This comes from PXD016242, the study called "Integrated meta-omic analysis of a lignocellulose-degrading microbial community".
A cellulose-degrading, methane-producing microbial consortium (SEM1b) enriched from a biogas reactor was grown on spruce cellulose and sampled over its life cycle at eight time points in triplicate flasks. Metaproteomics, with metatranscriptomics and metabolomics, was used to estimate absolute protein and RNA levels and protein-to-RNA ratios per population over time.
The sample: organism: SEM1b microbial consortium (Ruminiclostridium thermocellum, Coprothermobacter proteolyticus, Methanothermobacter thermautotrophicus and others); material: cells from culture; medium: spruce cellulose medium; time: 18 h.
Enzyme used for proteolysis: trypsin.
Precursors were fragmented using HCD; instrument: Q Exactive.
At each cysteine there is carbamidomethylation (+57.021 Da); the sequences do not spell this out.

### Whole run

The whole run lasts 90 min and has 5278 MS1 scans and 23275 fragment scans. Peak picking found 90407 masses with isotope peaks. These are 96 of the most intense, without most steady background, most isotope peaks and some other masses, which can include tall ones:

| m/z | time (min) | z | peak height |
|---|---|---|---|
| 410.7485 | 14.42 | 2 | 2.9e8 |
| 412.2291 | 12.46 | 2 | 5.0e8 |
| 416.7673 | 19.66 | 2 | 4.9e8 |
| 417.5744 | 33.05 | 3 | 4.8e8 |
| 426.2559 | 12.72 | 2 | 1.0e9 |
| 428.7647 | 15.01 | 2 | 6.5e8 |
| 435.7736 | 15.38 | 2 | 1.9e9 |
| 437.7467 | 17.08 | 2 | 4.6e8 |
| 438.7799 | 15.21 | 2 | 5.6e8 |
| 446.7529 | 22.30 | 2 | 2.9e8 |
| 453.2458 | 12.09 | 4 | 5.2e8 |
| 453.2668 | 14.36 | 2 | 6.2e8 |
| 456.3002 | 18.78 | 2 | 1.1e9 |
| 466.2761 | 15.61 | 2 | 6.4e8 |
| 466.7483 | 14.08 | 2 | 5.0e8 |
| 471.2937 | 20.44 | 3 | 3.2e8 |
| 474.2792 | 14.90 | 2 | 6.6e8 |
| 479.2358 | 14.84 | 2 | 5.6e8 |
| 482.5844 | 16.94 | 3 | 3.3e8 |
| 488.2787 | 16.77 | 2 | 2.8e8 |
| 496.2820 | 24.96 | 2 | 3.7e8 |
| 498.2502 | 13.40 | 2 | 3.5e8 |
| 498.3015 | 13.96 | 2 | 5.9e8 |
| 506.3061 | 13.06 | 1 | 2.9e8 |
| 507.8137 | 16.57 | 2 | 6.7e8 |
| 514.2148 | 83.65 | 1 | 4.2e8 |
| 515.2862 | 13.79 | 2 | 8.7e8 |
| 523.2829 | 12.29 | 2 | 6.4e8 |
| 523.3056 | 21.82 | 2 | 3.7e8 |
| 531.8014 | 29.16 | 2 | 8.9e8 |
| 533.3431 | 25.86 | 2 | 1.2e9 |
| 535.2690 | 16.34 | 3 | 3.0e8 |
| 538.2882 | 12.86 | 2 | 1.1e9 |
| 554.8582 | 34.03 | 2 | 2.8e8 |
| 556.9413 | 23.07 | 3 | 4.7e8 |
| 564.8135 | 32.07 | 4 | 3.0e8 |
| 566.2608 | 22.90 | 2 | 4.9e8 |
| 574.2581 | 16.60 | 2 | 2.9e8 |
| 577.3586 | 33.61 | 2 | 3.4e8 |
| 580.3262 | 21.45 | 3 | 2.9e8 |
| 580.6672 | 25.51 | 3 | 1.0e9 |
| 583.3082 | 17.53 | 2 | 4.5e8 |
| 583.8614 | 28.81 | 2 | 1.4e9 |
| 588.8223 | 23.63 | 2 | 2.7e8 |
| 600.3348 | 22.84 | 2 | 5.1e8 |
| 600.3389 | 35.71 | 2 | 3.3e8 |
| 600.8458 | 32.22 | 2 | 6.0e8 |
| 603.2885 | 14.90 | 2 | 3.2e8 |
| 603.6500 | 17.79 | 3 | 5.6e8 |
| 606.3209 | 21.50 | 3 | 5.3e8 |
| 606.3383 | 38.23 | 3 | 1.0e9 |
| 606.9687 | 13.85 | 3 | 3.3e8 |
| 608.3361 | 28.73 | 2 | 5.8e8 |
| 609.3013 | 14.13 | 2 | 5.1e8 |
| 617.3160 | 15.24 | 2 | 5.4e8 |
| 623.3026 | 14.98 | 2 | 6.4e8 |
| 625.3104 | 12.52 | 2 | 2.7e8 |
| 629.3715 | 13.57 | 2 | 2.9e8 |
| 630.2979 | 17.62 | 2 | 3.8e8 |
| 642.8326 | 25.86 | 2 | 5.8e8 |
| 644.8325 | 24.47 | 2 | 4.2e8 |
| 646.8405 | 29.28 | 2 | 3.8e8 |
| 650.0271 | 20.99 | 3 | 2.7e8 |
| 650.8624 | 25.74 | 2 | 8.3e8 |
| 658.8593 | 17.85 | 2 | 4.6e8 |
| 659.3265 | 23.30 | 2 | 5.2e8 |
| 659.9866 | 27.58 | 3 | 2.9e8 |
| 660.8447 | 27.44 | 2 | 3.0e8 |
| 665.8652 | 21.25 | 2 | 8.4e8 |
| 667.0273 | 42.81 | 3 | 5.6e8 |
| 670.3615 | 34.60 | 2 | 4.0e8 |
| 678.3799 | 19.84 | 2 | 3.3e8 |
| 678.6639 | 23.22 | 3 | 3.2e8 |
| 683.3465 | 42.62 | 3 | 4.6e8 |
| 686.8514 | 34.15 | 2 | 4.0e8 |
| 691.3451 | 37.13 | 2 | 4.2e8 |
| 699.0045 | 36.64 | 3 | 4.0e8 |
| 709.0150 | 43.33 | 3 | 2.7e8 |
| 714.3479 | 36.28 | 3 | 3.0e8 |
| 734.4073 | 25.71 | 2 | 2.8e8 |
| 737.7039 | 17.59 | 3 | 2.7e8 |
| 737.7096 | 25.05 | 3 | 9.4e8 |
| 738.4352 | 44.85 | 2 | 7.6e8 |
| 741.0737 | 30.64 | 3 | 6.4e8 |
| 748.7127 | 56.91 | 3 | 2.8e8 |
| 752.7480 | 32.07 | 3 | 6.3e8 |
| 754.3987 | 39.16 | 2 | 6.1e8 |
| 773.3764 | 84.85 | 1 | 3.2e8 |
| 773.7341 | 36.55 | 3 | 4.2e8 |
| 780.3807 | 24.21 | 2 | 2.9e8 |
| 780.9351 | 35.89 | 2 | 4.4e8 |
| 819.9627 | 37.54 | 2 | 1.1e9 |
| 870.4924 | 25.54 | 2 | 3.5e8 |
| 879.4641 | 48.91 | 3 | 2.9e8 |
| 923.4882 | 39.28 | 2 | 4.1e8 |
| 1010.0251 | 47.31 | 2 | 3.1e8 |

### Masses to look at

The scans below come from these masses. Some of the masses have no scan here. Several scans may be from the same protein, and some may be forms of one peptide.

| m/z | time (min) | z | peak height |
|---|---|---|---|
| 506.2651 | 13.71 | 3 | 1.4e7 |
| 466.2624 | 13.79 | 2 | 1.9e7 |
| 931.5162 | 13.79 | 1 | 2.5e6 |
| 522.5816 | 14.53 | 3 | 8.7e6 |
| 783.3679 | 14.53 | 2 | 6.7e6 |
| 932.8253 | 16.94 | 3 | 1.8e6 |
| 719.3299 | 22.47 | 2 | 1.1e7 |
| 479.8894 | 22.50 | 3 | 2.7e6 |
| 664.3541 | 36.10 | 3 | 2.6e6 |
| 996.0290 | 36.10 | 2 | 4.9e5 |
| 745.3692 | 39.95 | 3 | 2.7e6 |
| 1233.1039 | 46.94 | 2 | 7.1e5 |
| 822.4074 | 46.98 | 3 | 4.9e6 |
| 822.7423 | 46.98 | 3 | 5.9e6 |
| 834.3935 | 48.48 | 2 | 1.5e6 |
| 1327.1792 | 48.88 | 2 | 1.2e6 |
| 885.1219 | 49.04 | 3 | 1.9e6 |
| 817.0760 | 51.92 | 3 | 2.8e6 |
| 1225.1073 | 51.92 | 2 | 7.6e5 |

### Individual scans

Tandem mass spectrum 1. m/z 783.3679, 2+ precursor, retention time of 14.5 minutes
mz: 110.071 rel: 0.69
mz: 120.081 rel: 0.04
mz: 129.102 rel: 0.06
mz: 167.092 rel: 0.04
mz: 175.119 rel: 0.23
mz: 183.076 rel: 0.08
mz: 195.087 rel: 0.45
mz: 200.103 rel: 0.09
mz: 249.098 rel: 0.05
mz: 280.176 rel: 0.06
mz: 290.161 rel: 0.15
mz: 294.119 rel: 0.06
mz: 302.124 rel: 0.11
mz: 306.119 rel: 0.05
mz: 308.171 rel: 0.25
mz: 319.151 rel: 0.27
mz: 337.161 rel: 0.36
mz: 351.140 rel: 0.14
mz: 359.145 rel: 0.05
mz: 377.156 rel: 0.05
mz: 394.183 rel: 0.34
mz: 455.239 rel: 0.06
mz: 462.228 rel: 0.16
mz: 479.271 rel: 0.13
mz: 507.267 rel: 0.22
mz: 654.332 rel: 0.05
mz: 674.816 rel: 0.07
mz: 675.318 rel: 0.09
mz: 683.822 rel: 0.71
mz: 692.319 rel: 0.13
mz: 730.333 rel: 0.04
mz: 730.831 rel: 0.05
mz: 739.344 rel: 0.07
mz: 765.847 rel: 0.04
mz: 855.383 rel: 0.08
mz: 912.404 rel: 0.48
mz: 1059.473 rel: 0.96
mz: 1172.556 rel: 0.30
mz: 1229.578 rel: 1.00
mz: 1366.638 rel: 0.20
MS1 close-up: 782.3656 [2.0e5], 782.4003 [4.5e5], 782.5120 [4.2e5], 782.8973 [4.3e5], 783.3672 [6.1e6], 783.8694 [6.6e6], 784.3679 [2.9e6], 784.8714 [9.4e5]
Peak labels:
- 175.119: y1 +R
- 462.228: y4 +ASE
- 692.319: y6 +TE
- 855.383: y7 +Y
- 912.404: y8 +G
- 1059.473: y9 +F
- 1172.556: y10 +I
- 1229.578: y11 +G
- 1366.638: y12 +H
- 683.822: y12(2+)
- 200.103: b2 +AQ
- 337.161: b3 +H
- 394.183: b4 +G
- 507.267: b5 +I
- 654.332: b6 +F
- 674.816: y12-H2O(2+)
- 739.344: y13-NH3(2+)
- 183.076: b2-NH3
- 319.151: b3-H2O
- 377.156: b4-NH3
- 479.271: a5
- 167.092: int. HG-CO
- 195.087: int. HG
- 308.171: int. HGI
- 455.239: int. HGIF
- 110.071: immonium H
- 120.081: immonium F
- 675.318: y12-H2O(2+) 13C
Ranked matches: {"AQHGIFGYTEASER": "very strong, 99%"}
Protein: cysteine-S-conjugate beta-lyase (Cthe_2800, A3DJ70, Acetivibrio thermocellus)

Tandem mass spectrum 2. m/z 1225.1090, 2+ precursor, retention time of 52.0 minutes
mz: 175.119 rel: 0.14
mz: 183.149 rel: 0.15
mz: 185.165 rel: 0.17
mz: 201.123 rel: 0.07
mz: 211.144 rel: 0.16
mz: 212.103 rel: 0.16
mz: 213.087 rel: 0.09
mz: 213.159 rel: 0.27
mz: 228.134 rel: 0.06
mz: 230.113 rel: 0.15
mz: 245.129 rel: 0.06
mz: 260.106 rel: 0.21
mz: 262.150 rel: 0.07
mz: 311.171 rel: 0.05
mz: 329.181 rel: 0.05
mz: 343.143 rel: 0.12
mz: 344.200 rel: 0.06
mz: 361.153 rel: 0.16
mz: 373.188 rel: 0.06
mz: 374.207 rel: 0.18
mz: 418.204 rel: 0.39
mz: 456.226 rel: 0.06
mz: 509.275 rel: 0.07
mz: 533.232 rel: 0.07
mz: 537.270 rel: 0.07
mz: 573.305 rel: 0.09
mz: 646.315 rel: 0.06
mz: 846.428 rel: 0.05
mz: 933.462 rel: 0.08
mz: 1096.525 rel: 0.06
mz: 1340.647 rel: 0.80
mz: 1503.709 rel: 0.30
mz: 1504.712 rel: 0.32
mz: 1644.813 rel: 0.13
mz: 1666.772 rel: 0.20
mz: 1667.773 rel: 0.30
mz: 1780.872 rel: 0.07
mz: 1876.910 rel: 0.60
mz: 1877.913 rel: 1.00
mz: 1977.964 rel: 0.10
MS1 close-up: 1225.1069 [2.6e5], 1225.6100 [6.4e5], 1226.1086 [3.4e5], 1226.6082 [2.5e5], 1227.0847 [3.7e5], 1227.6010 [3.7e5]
Peak labels:
- 175.119: y1 +R
- 418.204: y3 +NE
- 533.232: y4 +D
- 646.315: y5 +L
- 846.428: y7 +SI
- 933.462: y8 +S
- 1096.525: y9 +Y
- 1340.647: y11 +PF
- 1503.709: y12 +Y
- 1666.772: y13 +Y
- 1876.910: y15 +PI
- 1977.964: y16 +T
- 213.159: b2 +VL
- 344.200: b3 +M
- 573.305: b5 +QT
- 185.165: a2
- 183.149: int. PI-CO
- 201.123: int. SI
- 211.144: int. PI
- 212.103: int. QT-H2O
- 230.113: int. QT
- 245.129: int. LM
- 260.106: int. MQ
- 343.143: int. MQT-H2O
- 361.153: int. MQT
- 373.188: int. LMQ
- 374.207: int. PIY
- 537.270: int. PIYY
- 1504.712: y12 13C
- 1667.773: y13 13C
- 1877.913: y15 13C
Ranked matches: {"VLMQTPIYYPFYSSILDNER": "very strong, 99%"}
Protein: cysteine-S-conjugate beta-lyase (Cthe_2800, A3DJ70, Acetivibrio thermocellus)

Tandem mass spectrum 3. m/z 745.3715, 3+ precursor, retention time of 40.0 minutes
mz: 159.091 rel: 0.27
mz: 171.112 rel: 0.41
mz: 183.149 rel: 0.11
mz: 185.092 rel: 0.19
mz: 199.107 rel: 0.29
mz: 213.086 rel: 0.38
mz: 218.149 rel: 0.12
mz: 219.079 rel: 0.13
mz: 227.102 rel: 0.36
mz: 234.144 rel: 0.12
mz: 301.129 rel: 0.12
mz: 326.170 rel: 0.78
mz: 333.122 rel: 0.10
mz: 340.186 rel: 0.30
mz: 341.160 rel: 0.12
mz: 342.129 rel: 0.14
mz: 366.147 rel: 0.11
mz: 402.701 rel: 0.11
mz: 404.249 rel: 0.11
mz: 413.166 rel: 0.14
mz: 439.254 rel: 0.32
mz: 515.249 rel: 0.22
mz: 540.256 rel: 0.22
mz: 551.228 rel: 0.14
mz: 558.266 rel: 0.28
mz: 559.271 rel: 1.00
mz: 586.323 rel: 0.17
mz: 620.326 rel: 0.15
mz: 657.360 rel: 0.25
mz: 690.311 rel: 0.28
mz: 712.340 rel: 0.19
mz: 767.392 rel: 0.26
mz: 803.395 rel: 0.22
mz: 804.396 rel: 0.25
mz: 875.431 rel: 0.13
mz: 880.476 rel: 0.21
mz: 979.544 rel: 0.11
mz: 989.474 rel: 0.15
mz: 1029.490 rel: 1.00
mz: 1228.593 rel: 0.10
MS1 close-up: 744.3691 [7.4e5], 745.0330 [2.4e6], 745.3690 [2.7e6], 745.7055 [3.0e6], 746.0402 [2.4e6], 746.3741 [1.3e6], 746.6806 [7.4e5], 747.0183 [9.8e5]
Peak labels: no ion series assigned
Ranked matches: no confident match

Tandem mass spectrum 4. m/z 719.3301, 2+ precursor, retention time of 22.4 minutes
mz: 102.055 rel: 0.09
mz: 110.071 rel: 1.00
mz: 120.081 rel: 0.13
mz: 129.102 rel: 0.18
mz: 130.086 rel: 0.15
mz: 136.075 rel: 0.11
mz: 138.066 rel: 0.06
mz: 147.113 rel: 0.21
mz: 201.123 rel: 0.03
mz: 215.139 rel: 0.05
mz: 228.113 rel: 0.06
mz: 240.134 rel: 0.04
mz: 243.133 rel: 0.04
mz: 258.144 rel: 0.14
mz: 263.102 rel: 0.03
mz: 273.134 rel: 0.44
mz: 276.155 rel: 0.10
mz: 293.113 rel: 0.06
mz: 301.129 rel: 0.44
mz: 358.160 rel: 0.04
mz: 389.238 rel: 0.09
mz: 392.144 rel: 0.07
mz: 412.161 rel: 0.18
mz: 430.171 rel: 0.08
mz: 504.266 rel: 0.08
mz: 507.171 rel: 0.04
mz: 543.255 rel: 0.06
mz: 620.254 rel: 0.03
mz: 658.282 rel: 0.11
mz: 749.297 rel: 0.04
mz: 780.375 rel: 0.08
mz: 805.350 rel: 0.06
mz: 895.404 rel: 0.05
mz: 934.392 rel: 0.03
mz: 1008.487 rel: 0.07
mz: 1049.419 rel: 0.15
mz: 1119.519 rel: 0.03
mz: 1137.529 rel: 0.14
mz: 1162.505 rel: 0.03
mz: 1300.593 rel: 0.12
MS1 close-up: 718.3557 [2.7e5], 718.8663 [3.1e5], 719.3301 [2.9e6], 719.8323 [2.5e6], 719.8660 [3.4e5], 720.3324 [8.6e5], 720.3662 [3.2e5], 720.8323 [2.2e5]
Peak labels:
- 147.113: y1 +K
- 276.155: y2 +E
- 389.238: y3 +L
- 504.266: y4 +D
- 780.375: y6 +FE
- 895.404: y7 +D
- 1008.487: y8 +I
- 1137.529: y9 +E
- 1300.593: y10 +Y
- 301.129: b2 +HY
- 430.171: b3 +E
- 543.255: b4 +I
- 658.282: b5 +D
- 805.350: b6 +F
- 934.392: b7 +E
- 1049.419: b8 +D
- 1162.505: b9 +L
- 129.102: y1-H2O
- 130.086: y1-NH3
- 258.144: y2-H2O
- 1119.519: y9-H2O
- 412.161: b3-H2O
- 273.134: a2
- 215.139: int. EI-CO
- 243.133: int. EI
- 263.102: int. DF
- 293.113: int. YE
- 358.160: int. EID
- 392.144: int. DFE
- 507.171: int. DFED
- 102.055: immonium E
- 110.071: immonium H
- 120.081: immonium F
- 136.075: immonium Y
Ranked matches: {"HYEIDFEDLEK": "very strong, 99%"}
Protein: cysteine-S-conjugate beta-lyase (Cthe_2800, A3DJ70, Acetivibrio thermocellus)

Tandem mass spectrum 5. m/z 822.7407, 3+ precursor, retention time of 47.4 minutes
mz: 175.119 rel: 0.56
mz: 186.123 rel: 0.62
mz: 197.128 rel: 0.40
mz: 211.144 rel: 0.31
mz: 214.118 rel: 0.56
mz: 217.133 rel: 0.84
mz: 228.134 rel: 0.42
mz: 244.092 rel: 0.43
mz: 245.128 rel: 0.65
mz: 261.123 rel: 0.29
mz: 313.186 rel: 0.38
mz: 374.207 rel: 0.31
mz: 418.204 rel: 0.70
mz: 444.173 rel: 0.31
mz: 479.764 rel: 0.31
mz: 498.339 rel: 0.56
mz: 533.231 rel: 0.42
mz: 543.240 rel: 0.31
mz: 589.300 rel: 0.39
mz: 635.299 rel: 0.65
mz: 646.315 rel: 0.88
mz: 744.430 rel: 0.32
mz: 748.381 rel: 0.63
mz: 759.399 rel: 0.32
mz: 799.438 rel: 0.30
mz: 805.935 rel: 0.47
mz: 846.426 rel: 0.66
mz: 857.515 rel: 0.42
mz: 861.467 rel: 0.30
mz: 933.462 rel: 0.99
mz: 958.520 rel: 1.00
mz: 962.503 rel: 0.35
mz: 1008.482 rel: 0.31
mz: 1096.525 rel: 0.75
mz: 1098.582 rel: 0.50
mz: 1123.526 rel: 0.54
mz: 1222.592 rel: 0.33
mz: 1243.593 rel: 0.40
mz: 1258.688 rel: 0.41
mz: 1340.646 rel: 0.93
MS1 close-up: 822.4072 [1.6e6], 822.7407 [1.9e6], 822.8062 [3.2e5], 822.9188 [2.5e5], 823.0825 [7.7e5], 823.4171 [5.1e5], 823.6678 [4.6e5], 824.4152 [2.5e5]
Peak labels:
- 175.119: y1 +R
- 418.204: y3 +NE
- 533.231: y4 +D
- 646.315: y5 +L
- 759.399: y6 +I
- 846.426: y7 +S
- 933.462: y8 +S
- 1096.525: y9 +Y
- 1243.593: y10 +F
- 1340.646: y11 +P
- 589.300: b5
- 799.438: b7 +PI
- 962.503: b8 +Y
- 374.207: int. PIY
Ranked matches: {"VLM(ox)QTPIYYPFYSSILDNER with an M+1 precursor": "very strong, 99%"}
Protein: cysteine-S-conjugate beta-lyase (Cthe_2800, A3DJ70, Acetivibrio thermocellus)

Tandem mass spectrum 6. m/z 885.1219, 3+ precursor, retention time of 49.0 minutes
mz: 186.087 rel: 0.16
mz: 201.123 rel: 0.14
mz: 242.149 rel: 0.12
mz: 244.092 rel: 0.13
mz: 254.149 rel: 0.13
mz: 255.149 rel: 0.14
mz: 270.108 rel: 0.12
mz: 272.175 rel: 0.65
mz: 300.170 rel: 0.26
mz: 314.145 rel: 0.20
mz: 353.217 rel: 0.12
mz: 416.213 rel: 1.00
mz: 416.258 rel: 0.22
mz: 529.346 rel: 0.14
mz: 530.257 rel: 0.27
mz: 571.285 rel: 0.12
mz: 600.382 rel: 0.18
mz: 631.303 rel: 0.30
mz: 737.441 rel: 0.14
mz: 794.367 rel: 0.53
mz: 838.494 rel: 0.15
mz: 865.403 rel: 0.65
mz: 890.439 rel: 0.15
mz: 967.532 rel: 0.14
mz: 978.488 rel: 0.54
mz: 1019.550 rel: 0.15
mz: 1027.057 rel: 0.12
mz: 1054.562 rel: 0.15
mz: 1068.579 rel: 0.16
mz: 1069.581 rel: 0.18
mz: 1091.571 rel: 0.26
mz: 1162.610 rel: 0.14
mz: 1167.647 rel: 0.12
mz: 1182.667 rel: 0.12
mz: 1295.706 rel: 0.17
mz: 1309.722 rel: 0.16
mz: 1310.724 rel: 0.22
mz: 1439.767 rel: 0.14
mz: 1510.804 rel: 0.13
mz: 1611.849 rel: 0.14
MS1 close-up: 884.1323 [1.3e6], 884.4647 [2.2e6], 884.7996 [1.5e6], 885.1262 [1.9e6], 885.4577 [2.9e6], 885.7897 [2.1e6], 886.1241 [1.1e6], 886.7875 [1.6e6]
Peak labels:
- 416.213: y4
- 530.257: y5 +N
- 631.303: y6 +T
- 794.367: y7 +Y
- 865.403: y8 +A
- 978.488: y9 +L
- 1091.571: y10 +I
- 1162.610: y11 +A
- 300.170: b2 +WI
- 890.439: b8
- 272.175: a2
- 201.123: int. IS
- 254.149: int. PGV
- 270.108: int. PGD
- 353.217: int. PGVV
Ranked matches: {"WISYSPGVVTSVNTAILAYTNPGDK": "strong, 90%"}
Protein: cysteine-S-conjugate beta-lyase (Cthe_2800, A3DJ70, Acetivibrio thermocellus)
Likely co-fragmented peptide: NAQDGISLIQTAEGALTETHAILQR (3+, m/z 884.13): b2 186.087, b3 314.145, y3 416.258, y4 529.346, y5 600.382, y6 737.441, y8 967.532, y9 1068.579, y12 1309.722

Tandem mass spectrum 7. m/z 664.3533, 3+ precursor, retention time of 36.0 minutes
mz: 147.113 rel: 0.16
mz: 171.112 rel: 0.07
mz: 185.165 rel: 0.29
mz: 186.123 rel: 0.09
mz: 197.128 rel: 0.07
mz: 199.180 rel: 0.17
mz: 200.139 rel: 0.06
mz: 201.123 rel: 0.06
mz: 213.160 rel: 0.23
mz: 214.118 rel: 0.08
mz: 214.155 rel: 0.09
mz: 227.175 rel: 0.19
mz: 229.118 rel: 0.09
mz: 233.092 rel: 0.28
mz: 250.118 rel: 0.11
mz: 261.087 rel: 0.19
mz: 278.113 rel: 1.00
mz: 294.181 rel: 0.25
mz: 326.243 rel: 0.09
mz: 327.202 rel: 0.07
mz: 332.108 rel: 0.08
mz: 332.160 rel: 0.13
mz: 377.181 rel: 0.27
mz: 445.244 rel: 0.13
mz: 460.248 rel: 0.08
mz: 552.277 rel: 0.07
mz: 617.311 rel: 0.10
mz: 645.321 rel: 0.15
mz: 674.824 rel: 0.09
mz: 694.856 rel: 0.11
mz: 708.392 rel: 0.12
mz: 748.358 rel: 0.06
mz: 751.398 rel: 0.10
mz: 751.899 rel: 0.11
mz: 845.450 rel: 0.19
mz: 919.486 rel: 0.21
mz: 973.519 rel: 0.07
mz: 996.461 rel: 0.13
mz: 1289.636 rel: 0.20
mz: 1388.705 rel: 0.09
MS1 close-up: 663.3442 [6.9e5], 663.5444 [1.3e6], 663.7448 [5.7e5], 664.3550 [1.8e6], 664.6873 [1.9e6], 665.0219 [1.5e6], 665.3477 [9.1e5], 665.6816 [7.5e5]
Peak labels:
- 147.113: y1 +K
- 294.181: y2 +F
- 197.128: y3(2+) +V
- 708.392: y6 +SDL
- 845.450: y7 +H
- 1289.636: y11
- 645.321: y11(2+)
- 1388.705: y12 +V
- 694.856: y12(2+)
- 751.398: y13(2+) +L
- 278.113: b2 +YN
- 377.181: b3 +V
- 261.087: b2-NH3
- 250.118: a2
- 185.165: int. VI-CO
- 186.123: int. NV-CO
- 199.180: int. IL-CO
- 201.123: int. DL-CO
- 213.160: int. VI
- 214.118: int. NV
- 227.175: int. IL
- 229.118: int. DL
- 326.243: int. VIL
- 327.202: int. NVI
- 332.108: int. SDE
- 751.899: y13(2+) 13C
Ranked matches: {"YNVILVSDEIHSDLVFK": "very strong, 99%"}
Protein: cysteine-S-conjugate beta-lyase (Cthe_2800, A3DJ70, Acetivibrio thermocellus)

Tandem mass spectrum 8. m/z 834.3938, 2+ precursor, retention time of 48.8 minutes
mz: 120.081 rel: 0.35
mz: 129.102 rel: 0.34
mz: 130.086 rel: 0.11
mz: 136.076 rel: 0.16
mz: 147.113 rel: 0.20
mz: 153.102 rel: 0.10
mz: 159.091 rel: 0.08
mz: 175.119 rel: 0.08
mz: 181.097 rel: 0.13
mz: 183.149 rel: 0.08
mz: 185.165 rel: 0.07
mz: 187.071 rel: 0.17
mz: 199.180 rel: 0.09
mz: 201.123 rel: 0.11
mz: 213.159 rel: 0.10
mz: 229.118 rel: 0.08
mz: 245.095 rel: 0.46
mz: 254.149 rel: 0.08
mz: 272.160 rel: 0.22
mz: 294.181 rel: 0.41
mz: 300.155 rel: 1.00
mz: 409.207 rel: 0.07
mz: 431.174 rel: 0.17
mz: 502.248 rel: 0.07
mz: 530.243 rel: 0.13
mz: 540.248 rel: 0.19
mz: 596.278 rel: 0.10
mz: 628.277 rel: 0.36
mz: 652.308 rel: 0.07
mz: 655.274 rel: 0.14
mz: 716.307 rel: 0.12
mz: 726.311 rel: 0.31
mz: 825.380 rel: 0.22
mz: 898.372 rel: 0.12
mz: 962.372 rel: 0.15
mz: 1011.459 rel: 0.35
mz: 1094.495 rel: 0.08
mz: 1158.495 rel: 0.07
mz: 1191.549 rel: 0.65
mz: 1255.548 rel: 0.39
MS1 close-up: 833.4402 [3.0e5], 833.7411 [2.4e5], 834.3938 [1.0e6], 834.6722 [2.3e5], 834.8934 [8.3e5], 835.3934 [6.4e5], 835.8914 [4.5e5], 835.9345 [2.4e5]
Peak labels:
- 147.113: y1 +K
- 294.181: y2 +F
- 409.207: y3 +D
- 540.248: y4 +M
- 655.274: y5 +D
- 726.311: y6 +A
- 825.380: y7 +V
- 1011.459: y8 +W
- 1158.495: y9 +M(ox)
- 1255.548: y10 +P
- 628.277: y10(2+)
- 187.071: b2 +AD
- 300.155: b3 +I
- 129.102: y1-H2O
- 130.086: y1-NH3
- 1094.495: y9-CH4SO
- 1191.549: y10-CH4SO
- 596.278: y10-CH4SO(2+)
- 272.160: a3
- 201.123: int. DI-CO
- 229.118: int. DI
- 245.095: int. PM(ox)
- 431.174: int. PM(ox)W
- 530.243: int. PM(ox)WV
- 716.307: int. PM(ox)WVAD
- 120.081: immonium F
- 159.091: immonium W
Ranked matches: {"ADILPM(ox)WVADMDFK": "very strong, 99%"}
Protein: cysteine-S-conjugate beta-lyase (Cthe_2800, A3DJ70, Acetivibrio thermocellus)

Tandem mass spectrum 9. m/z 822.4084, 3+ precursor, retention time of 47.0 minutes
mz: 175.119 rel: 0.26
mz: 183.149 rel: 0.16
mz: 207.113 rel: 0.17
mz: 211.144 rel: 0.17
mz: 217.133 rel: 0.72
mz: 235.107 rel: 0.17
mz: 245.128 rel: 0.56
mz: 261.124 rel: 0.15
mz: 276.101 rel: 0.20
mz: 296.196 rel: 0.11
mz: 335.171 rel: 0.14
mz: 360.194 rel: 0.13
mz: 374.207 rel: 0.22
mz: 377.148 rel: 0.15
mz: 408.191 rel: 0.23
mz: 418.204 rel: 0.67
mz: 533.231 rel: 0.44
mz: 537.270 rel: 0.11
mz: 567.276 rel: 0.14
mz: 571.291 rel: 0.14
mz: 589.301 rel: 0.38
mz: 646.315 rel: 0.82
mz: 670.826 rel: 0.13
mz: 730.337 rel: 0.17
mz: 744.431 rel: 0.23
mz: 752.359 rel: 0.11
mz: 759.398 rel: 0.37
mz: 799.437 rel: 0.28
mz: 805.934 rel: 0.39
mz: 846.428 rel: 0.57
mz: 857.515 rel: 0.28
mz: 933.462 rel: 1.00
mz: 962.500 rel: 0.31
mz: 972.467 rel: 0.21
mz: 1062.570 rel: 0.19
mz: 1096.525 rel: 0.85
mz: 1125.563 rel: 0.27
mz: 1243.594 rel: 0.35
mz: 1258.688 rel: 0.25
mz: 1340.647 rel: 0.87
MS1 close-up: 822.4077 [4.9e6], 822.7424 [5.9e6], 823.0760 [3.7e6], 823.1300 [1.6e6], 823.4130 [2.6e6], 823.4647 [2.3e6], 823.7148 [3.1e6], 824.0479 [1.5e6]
Against scan 2, this peptide measures about 16.00 Da heavier. Recurring here: that scan's y1, y3, y4, y5, y7, y8, y9 and y11. Moved by the same mass: scan 2's b3 to 360.194, b5 to 589.301.
Peak labels:
- 175.119: y1 +R
- 418.204: y3 +NE
- 533.231: y4 +D
- 646.315: y5 +L
- 759.398: y6 +I
- 846.428: y7 +S
- 933.462: y8 +S
- 1096.525: y9 +Y
- 1243.594: y10 +F
- 1340.647: y11 +P
- 670.826: y11(2+)
- 752.359: y12(2+) +Y
- 360.194: b3 +VLM(ox)
- 589.301: b5 +QT
- 799.437: b7 +PI
- 962.500: b8 +Y
- 1125.563: b9 +Y
- 296.196: b3-CH4SO
- 571.291: b5-H2O
- 183.149: int. PI-CO
- 211.144: int. PI
- 217.133: int. PF-CO
- 245.128: int. PF
- 261.124: int. LM(ox)
- 276.101: int. M(ox)Q
- 374.207: int. PIY
- 377.148: int. M(ox)QT
- 408.191: int. YPF
- 537.270: int. PIYY
Ranked matches: {"VLM(ox)QTPIYYPFYSSILDNER": "very strong, 99%"}
Protein: cysteine-S-conjugate beta-lyase (Cthe_2800, A3DJ70, Acetivibrio thermocellus)
Likely co-fragmented peptide: M(ox)KELLLIPGPTPVSEEVLSALSK (3+, m/z 823.13): b6 744.431, b7 857.515, y10 1062.570, y12 1258.688

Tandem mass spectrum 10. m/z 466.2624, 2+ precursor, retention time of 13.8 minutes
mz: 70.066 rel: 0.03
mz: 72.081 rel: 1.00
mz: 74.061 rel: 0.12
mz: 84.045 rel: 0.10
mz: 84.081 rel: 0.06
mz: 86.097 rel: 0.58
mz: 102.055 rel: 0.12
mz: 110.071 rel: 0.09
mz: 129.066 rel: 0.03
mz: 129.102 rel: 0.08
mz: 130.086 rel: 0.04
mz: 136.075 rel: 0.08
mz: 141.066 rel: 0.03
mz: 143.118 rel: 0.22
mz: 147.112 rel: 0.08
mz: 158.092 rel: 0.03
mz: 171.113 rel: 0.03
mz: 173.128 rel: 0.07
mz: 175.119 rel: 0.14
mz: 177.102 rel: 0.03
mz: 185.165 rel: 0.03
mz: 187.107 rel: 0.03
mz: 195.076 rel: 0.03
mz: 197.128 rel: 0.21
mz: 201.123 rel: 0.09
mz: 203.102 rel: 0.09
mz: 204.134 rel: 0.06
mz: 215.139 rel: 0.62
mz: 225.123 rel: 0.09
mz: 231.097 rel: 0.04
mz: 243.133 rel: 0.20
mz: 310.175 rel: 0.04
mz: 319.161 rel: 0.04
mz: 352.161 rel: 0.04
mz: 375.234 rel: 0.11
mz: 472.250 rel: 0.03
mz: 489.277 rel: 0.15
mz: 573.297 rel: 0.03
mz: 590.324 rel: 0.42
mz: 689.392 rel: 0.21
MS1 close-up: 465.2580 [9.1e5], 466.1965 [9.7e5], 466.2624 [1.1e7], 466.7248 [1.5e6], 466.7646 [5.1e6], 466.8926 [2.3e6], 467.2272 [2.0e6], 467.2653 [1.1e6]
Peak labels:
- 175.119: y1 +R
- 375.234: y3 +SL
- 489.277: y4 +N
- 590.324: y5 +T
- 689.392: y6 +V
- 243.133: b2 +EL
- 158.092: y1-NH3
- 472.250: y4-NH3
- 573.297: y5-NH3
- 225.123: b2-H2O
- 102.055: a1
- 215.139: a2
- 173.128: int. VT-CO
- 201.123: int. VT
- 72.081: immonium V
- 74.061: immonium T
- 84.045: immonium E-H2O
- 86.097: immonium L/I
Ranked matches: {"ELVTNSLR": "very strong, 99%"}
Protein: cysteine-S-conjugate beta-lyase (Cthe_2800, A3DJ70, Acetivibrio thermocellus)

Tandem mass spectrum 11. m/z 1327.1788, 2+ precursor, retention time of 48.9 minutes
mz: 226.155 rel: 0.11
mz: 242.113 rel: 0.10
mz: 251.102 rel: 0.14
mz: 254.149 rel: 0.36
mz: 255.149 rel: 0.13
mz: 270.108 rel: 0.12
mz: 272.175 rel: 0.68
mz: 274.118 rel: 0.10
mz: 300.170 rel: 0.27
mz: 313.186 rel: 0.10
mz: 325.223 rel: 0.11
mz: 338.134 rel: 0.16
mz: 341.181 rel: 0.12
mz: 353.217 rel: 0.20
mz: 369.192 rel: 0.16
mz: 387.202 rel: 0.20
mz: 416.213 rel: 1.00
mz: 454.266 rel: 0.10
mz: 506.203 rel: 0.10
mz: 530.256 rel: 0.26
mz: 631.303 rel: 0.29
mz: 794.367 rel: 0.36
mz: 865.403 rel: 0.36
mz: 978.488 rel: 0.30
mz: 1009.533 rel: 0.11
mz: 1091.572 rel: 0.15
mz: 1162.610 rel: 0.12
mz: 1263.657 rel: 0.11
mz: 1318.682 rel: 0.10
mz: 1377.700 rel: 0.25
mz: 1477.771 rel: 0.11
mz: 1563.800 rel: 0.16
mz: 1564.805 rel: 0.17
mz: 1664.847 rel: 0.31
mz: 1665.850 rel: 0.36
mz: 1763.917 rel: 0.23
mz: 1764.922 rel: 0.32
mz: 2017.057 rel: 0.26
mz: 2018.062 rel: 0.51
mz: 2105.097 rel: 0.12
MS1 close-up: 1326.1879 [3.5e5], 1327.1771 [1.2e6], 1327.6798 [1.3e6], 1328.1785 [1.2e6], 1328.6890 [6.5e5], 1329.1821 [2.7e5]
Same neutral mass as scan 6, in a different charge state and at about the same time. Shared peaks include that scan's y4, y5, y6, y7, y8, y9, y10 and y11.
Peak labels:
- 416.213: y4
- 530.256: y5 +N
- 631.303: y6 +T
- 794.367: y7 +Y
- 865.403: y8 +A
- 978.488: y9 +L
- 1091.572: y10 +I
- 1162.610: y11 +A
- 1263.657: y12 +T
- 1377.700: y13 +N
- 1563.800: y15 +SV
- 1664.847: y16 +T
- 1763.917: y17 +V
- 2017.057: y20 +PGV
- 300.170: b2 +WI
- 387.202: b3 +S
- 369.192: b3-H2O
- 272.175: a2
- 242.113: int. SPG
- 251.102: int. SY
- 254.149: int. PGV
- 270.108: int. PGD
- 338.134: int. SYS
- 341.181: int. SPGV
- 353.217: int. PGVV
- 454.266: int. PGVVT
- 1564.805: y15 13C
- 1665.850: y16 13C
- 1764.922: y17 13C
- 2018.062: y20 13C
Ranked matches: {"WISYSPGVVTSVNTAILAYTNPGDK": "very strong, 99%"}
Protein: cysteine-S-conjugate beta-lyase (Cthe_2800, A3DJ70, Acetivibrio thermocellus)

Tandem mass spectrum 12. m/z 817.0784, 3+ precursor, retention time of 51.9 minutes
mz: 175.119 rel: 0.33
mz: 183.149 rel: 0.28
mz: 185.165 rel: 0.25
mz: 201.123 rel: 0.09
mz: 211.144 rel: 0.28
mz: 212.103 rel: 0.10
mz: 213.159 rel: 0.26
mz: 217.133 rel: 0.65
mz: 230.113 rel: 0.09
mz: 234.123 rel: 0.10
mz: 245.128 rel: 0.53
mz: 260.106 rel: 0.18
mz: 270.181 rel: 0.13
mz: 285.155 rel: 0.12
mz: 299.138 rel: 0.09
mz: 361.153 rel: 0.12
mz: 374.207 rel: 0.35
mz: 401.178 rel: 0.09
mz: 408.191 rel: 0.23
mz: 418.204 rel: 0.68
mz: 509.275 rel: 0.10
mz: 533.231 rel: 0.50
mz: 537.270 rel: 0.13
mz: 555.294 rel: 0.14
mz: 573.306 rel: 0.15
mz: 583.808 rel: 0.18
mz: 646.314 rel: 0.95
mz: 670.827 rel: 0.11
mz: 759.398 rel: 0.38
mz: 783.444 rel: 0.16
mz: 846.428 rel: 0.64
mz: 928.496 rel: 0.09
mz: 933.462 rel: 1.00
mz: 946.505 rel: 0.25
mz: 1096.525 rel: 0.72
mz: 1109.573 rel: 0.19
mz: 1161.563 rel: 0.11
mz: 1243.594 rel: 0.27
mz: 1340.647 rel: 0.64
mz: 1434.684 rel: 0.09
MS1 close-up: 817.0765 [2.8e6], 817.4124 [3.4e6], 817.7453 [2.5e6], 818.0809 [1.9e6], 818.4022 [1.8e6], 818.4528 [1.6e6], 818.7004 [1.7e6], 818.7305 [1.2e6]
Same neutral mass as scan 2, at another charge and at about the same time. The peaks in common include that scan's y1, y3, y4, y5, y7, y8, y9 and y11.
Peak labels:
- 175.119: y1 +R
- 418.204: y3 +NE
- 533.231: y4 +D
- 646.314: y5 +L
- 759.398: y6 +I
- 846.428: y7 +S
- 933.462: y8 +S
- 1096.525: y9 +Y
- 1243.594: y10 +F
- 1340.647: y11 +P
- 670.827: y11(2+)
- 213.159: b2 +VL
- 573.306: b5 +MQT
- 783.444: b7 +PI
- 946.505: b8 +Y
- 1109.573: b9 +Y
- 401.178: y3-NH3
- 555.294: b5-H2O
- 928.496: b8-H2O
- 185.165: a2
- 183.149: int. PI-CO
- 201.123: int. SI
- 211.144: int. PI
- 212.103: int. QT-H2O
- 217.133: int. PF-CO
- 230.113: int. QT
- 245.128: int. PF
- 260.106: int. MQ
- 361.153: int. MQT
- 374.207: int. PIY
- 408.191: int. YPF
- 537.270: int. PIYY
Ranked matches: {"VLMQTPIYYPFYSSILDNER": "very strong, 99%"}
Protein: cysteine-S-conjugate beta-lyase (Cthe_2800, A3DJ70, Acetivibrio thermocellus)

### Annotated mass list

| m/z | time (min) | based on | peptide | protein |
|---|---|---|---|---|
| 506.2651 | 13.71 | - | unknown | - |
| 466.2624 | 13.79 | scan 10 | ELVTNSLR | cysteine-S-conjugate beta-lyase (A3DJ70) |
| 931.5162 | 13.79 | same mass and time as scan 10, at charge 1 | ELVTNSLR | cysteine-S-conjugate beta-lyase (A3DJ70) |
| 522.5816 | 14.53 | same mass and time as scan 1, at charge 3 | AQHGIFGYTEASER | cysteine-S-conjugate beta-lyase (A3DJ70) |
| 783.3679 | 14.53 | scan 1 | AQHGIFGYTEASER | cysteine-S-conjugate beta-lyase (A3DJ70) |
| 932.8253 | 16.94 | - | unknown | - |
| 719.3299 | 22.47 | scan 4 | HYEIDFEDLEK | cysteine-S-conjugate beta-lyase (A3DJ70) |
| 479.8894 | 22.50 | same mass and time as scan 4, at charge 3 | HYEIDFEDLEK | cysteine-S-conjugate beta-lyase (A3DJ70) |
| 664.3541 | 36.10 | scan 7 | YNVILVSDEIHSDLVFK | cysteine-S-conjugate beta-lyase (A3DJ70) |
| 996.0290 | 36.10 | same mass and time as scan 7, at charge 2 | YNVILVSDEIHSDLVFK | cysteine-S-conjugate beta-lyase (A3DJ70) |
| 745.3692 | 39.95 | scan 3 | unknown | - |
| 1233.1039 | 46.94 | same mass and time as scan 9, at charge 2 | VLM(ox)QTPIYYPFYSSILDNER | cysteine-S-conjugate beta-lyase (A3DJ70) |
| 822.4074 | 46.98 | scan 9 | VLM(ox)QTPIYYPFYSSILDNER | cysteine-S-conjugate beta-lyase (A3DJ70) |
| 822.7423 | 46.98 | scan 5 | VLM(ox)QTPIYYPFYSSILDNER with an M+1 precursor | cysteine-S-conjugate beta-lyase (A3DJ70) |
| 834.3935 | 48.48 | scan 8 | ADILPM(ox)WVADMDFK | cysteine-S-conjugate beta-lyase (A3DJ70) |
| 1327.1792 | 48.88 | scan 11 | WISYSPGVVTSVNTAILAYTNPGDK | cysteine-S-conjugate beta-lyase (A3DJ70) |
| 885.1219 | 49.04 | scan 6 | WISYSPGVVTSVNTAILAYTNPGDK | cysteine-S-conjugate beta-lyase (A3DJ70) |
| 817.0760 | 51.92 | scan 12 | VLMQTPIYYPFYSSILDNER | cysteine-S-conjugate beta-lyase (A3DJ70) |
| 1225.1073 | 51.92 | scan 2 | VLMQTPIYYPFYSSILDNER | cysteine-S-conjugate beta-lyase (A3DJ70) |

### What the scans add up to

- Scans 1, 2, 4, 5, 6, 7, 8, 9, 10, 11 and 12: 7 peptides of cysteine-S-conjugate beta-lyase (Cthe_2800, A3DJ70, Acetivibrio thermocellus). These scans cover residues 29-42, 55-68, 89-141, 146-156 and 193-209 of its 393 residues.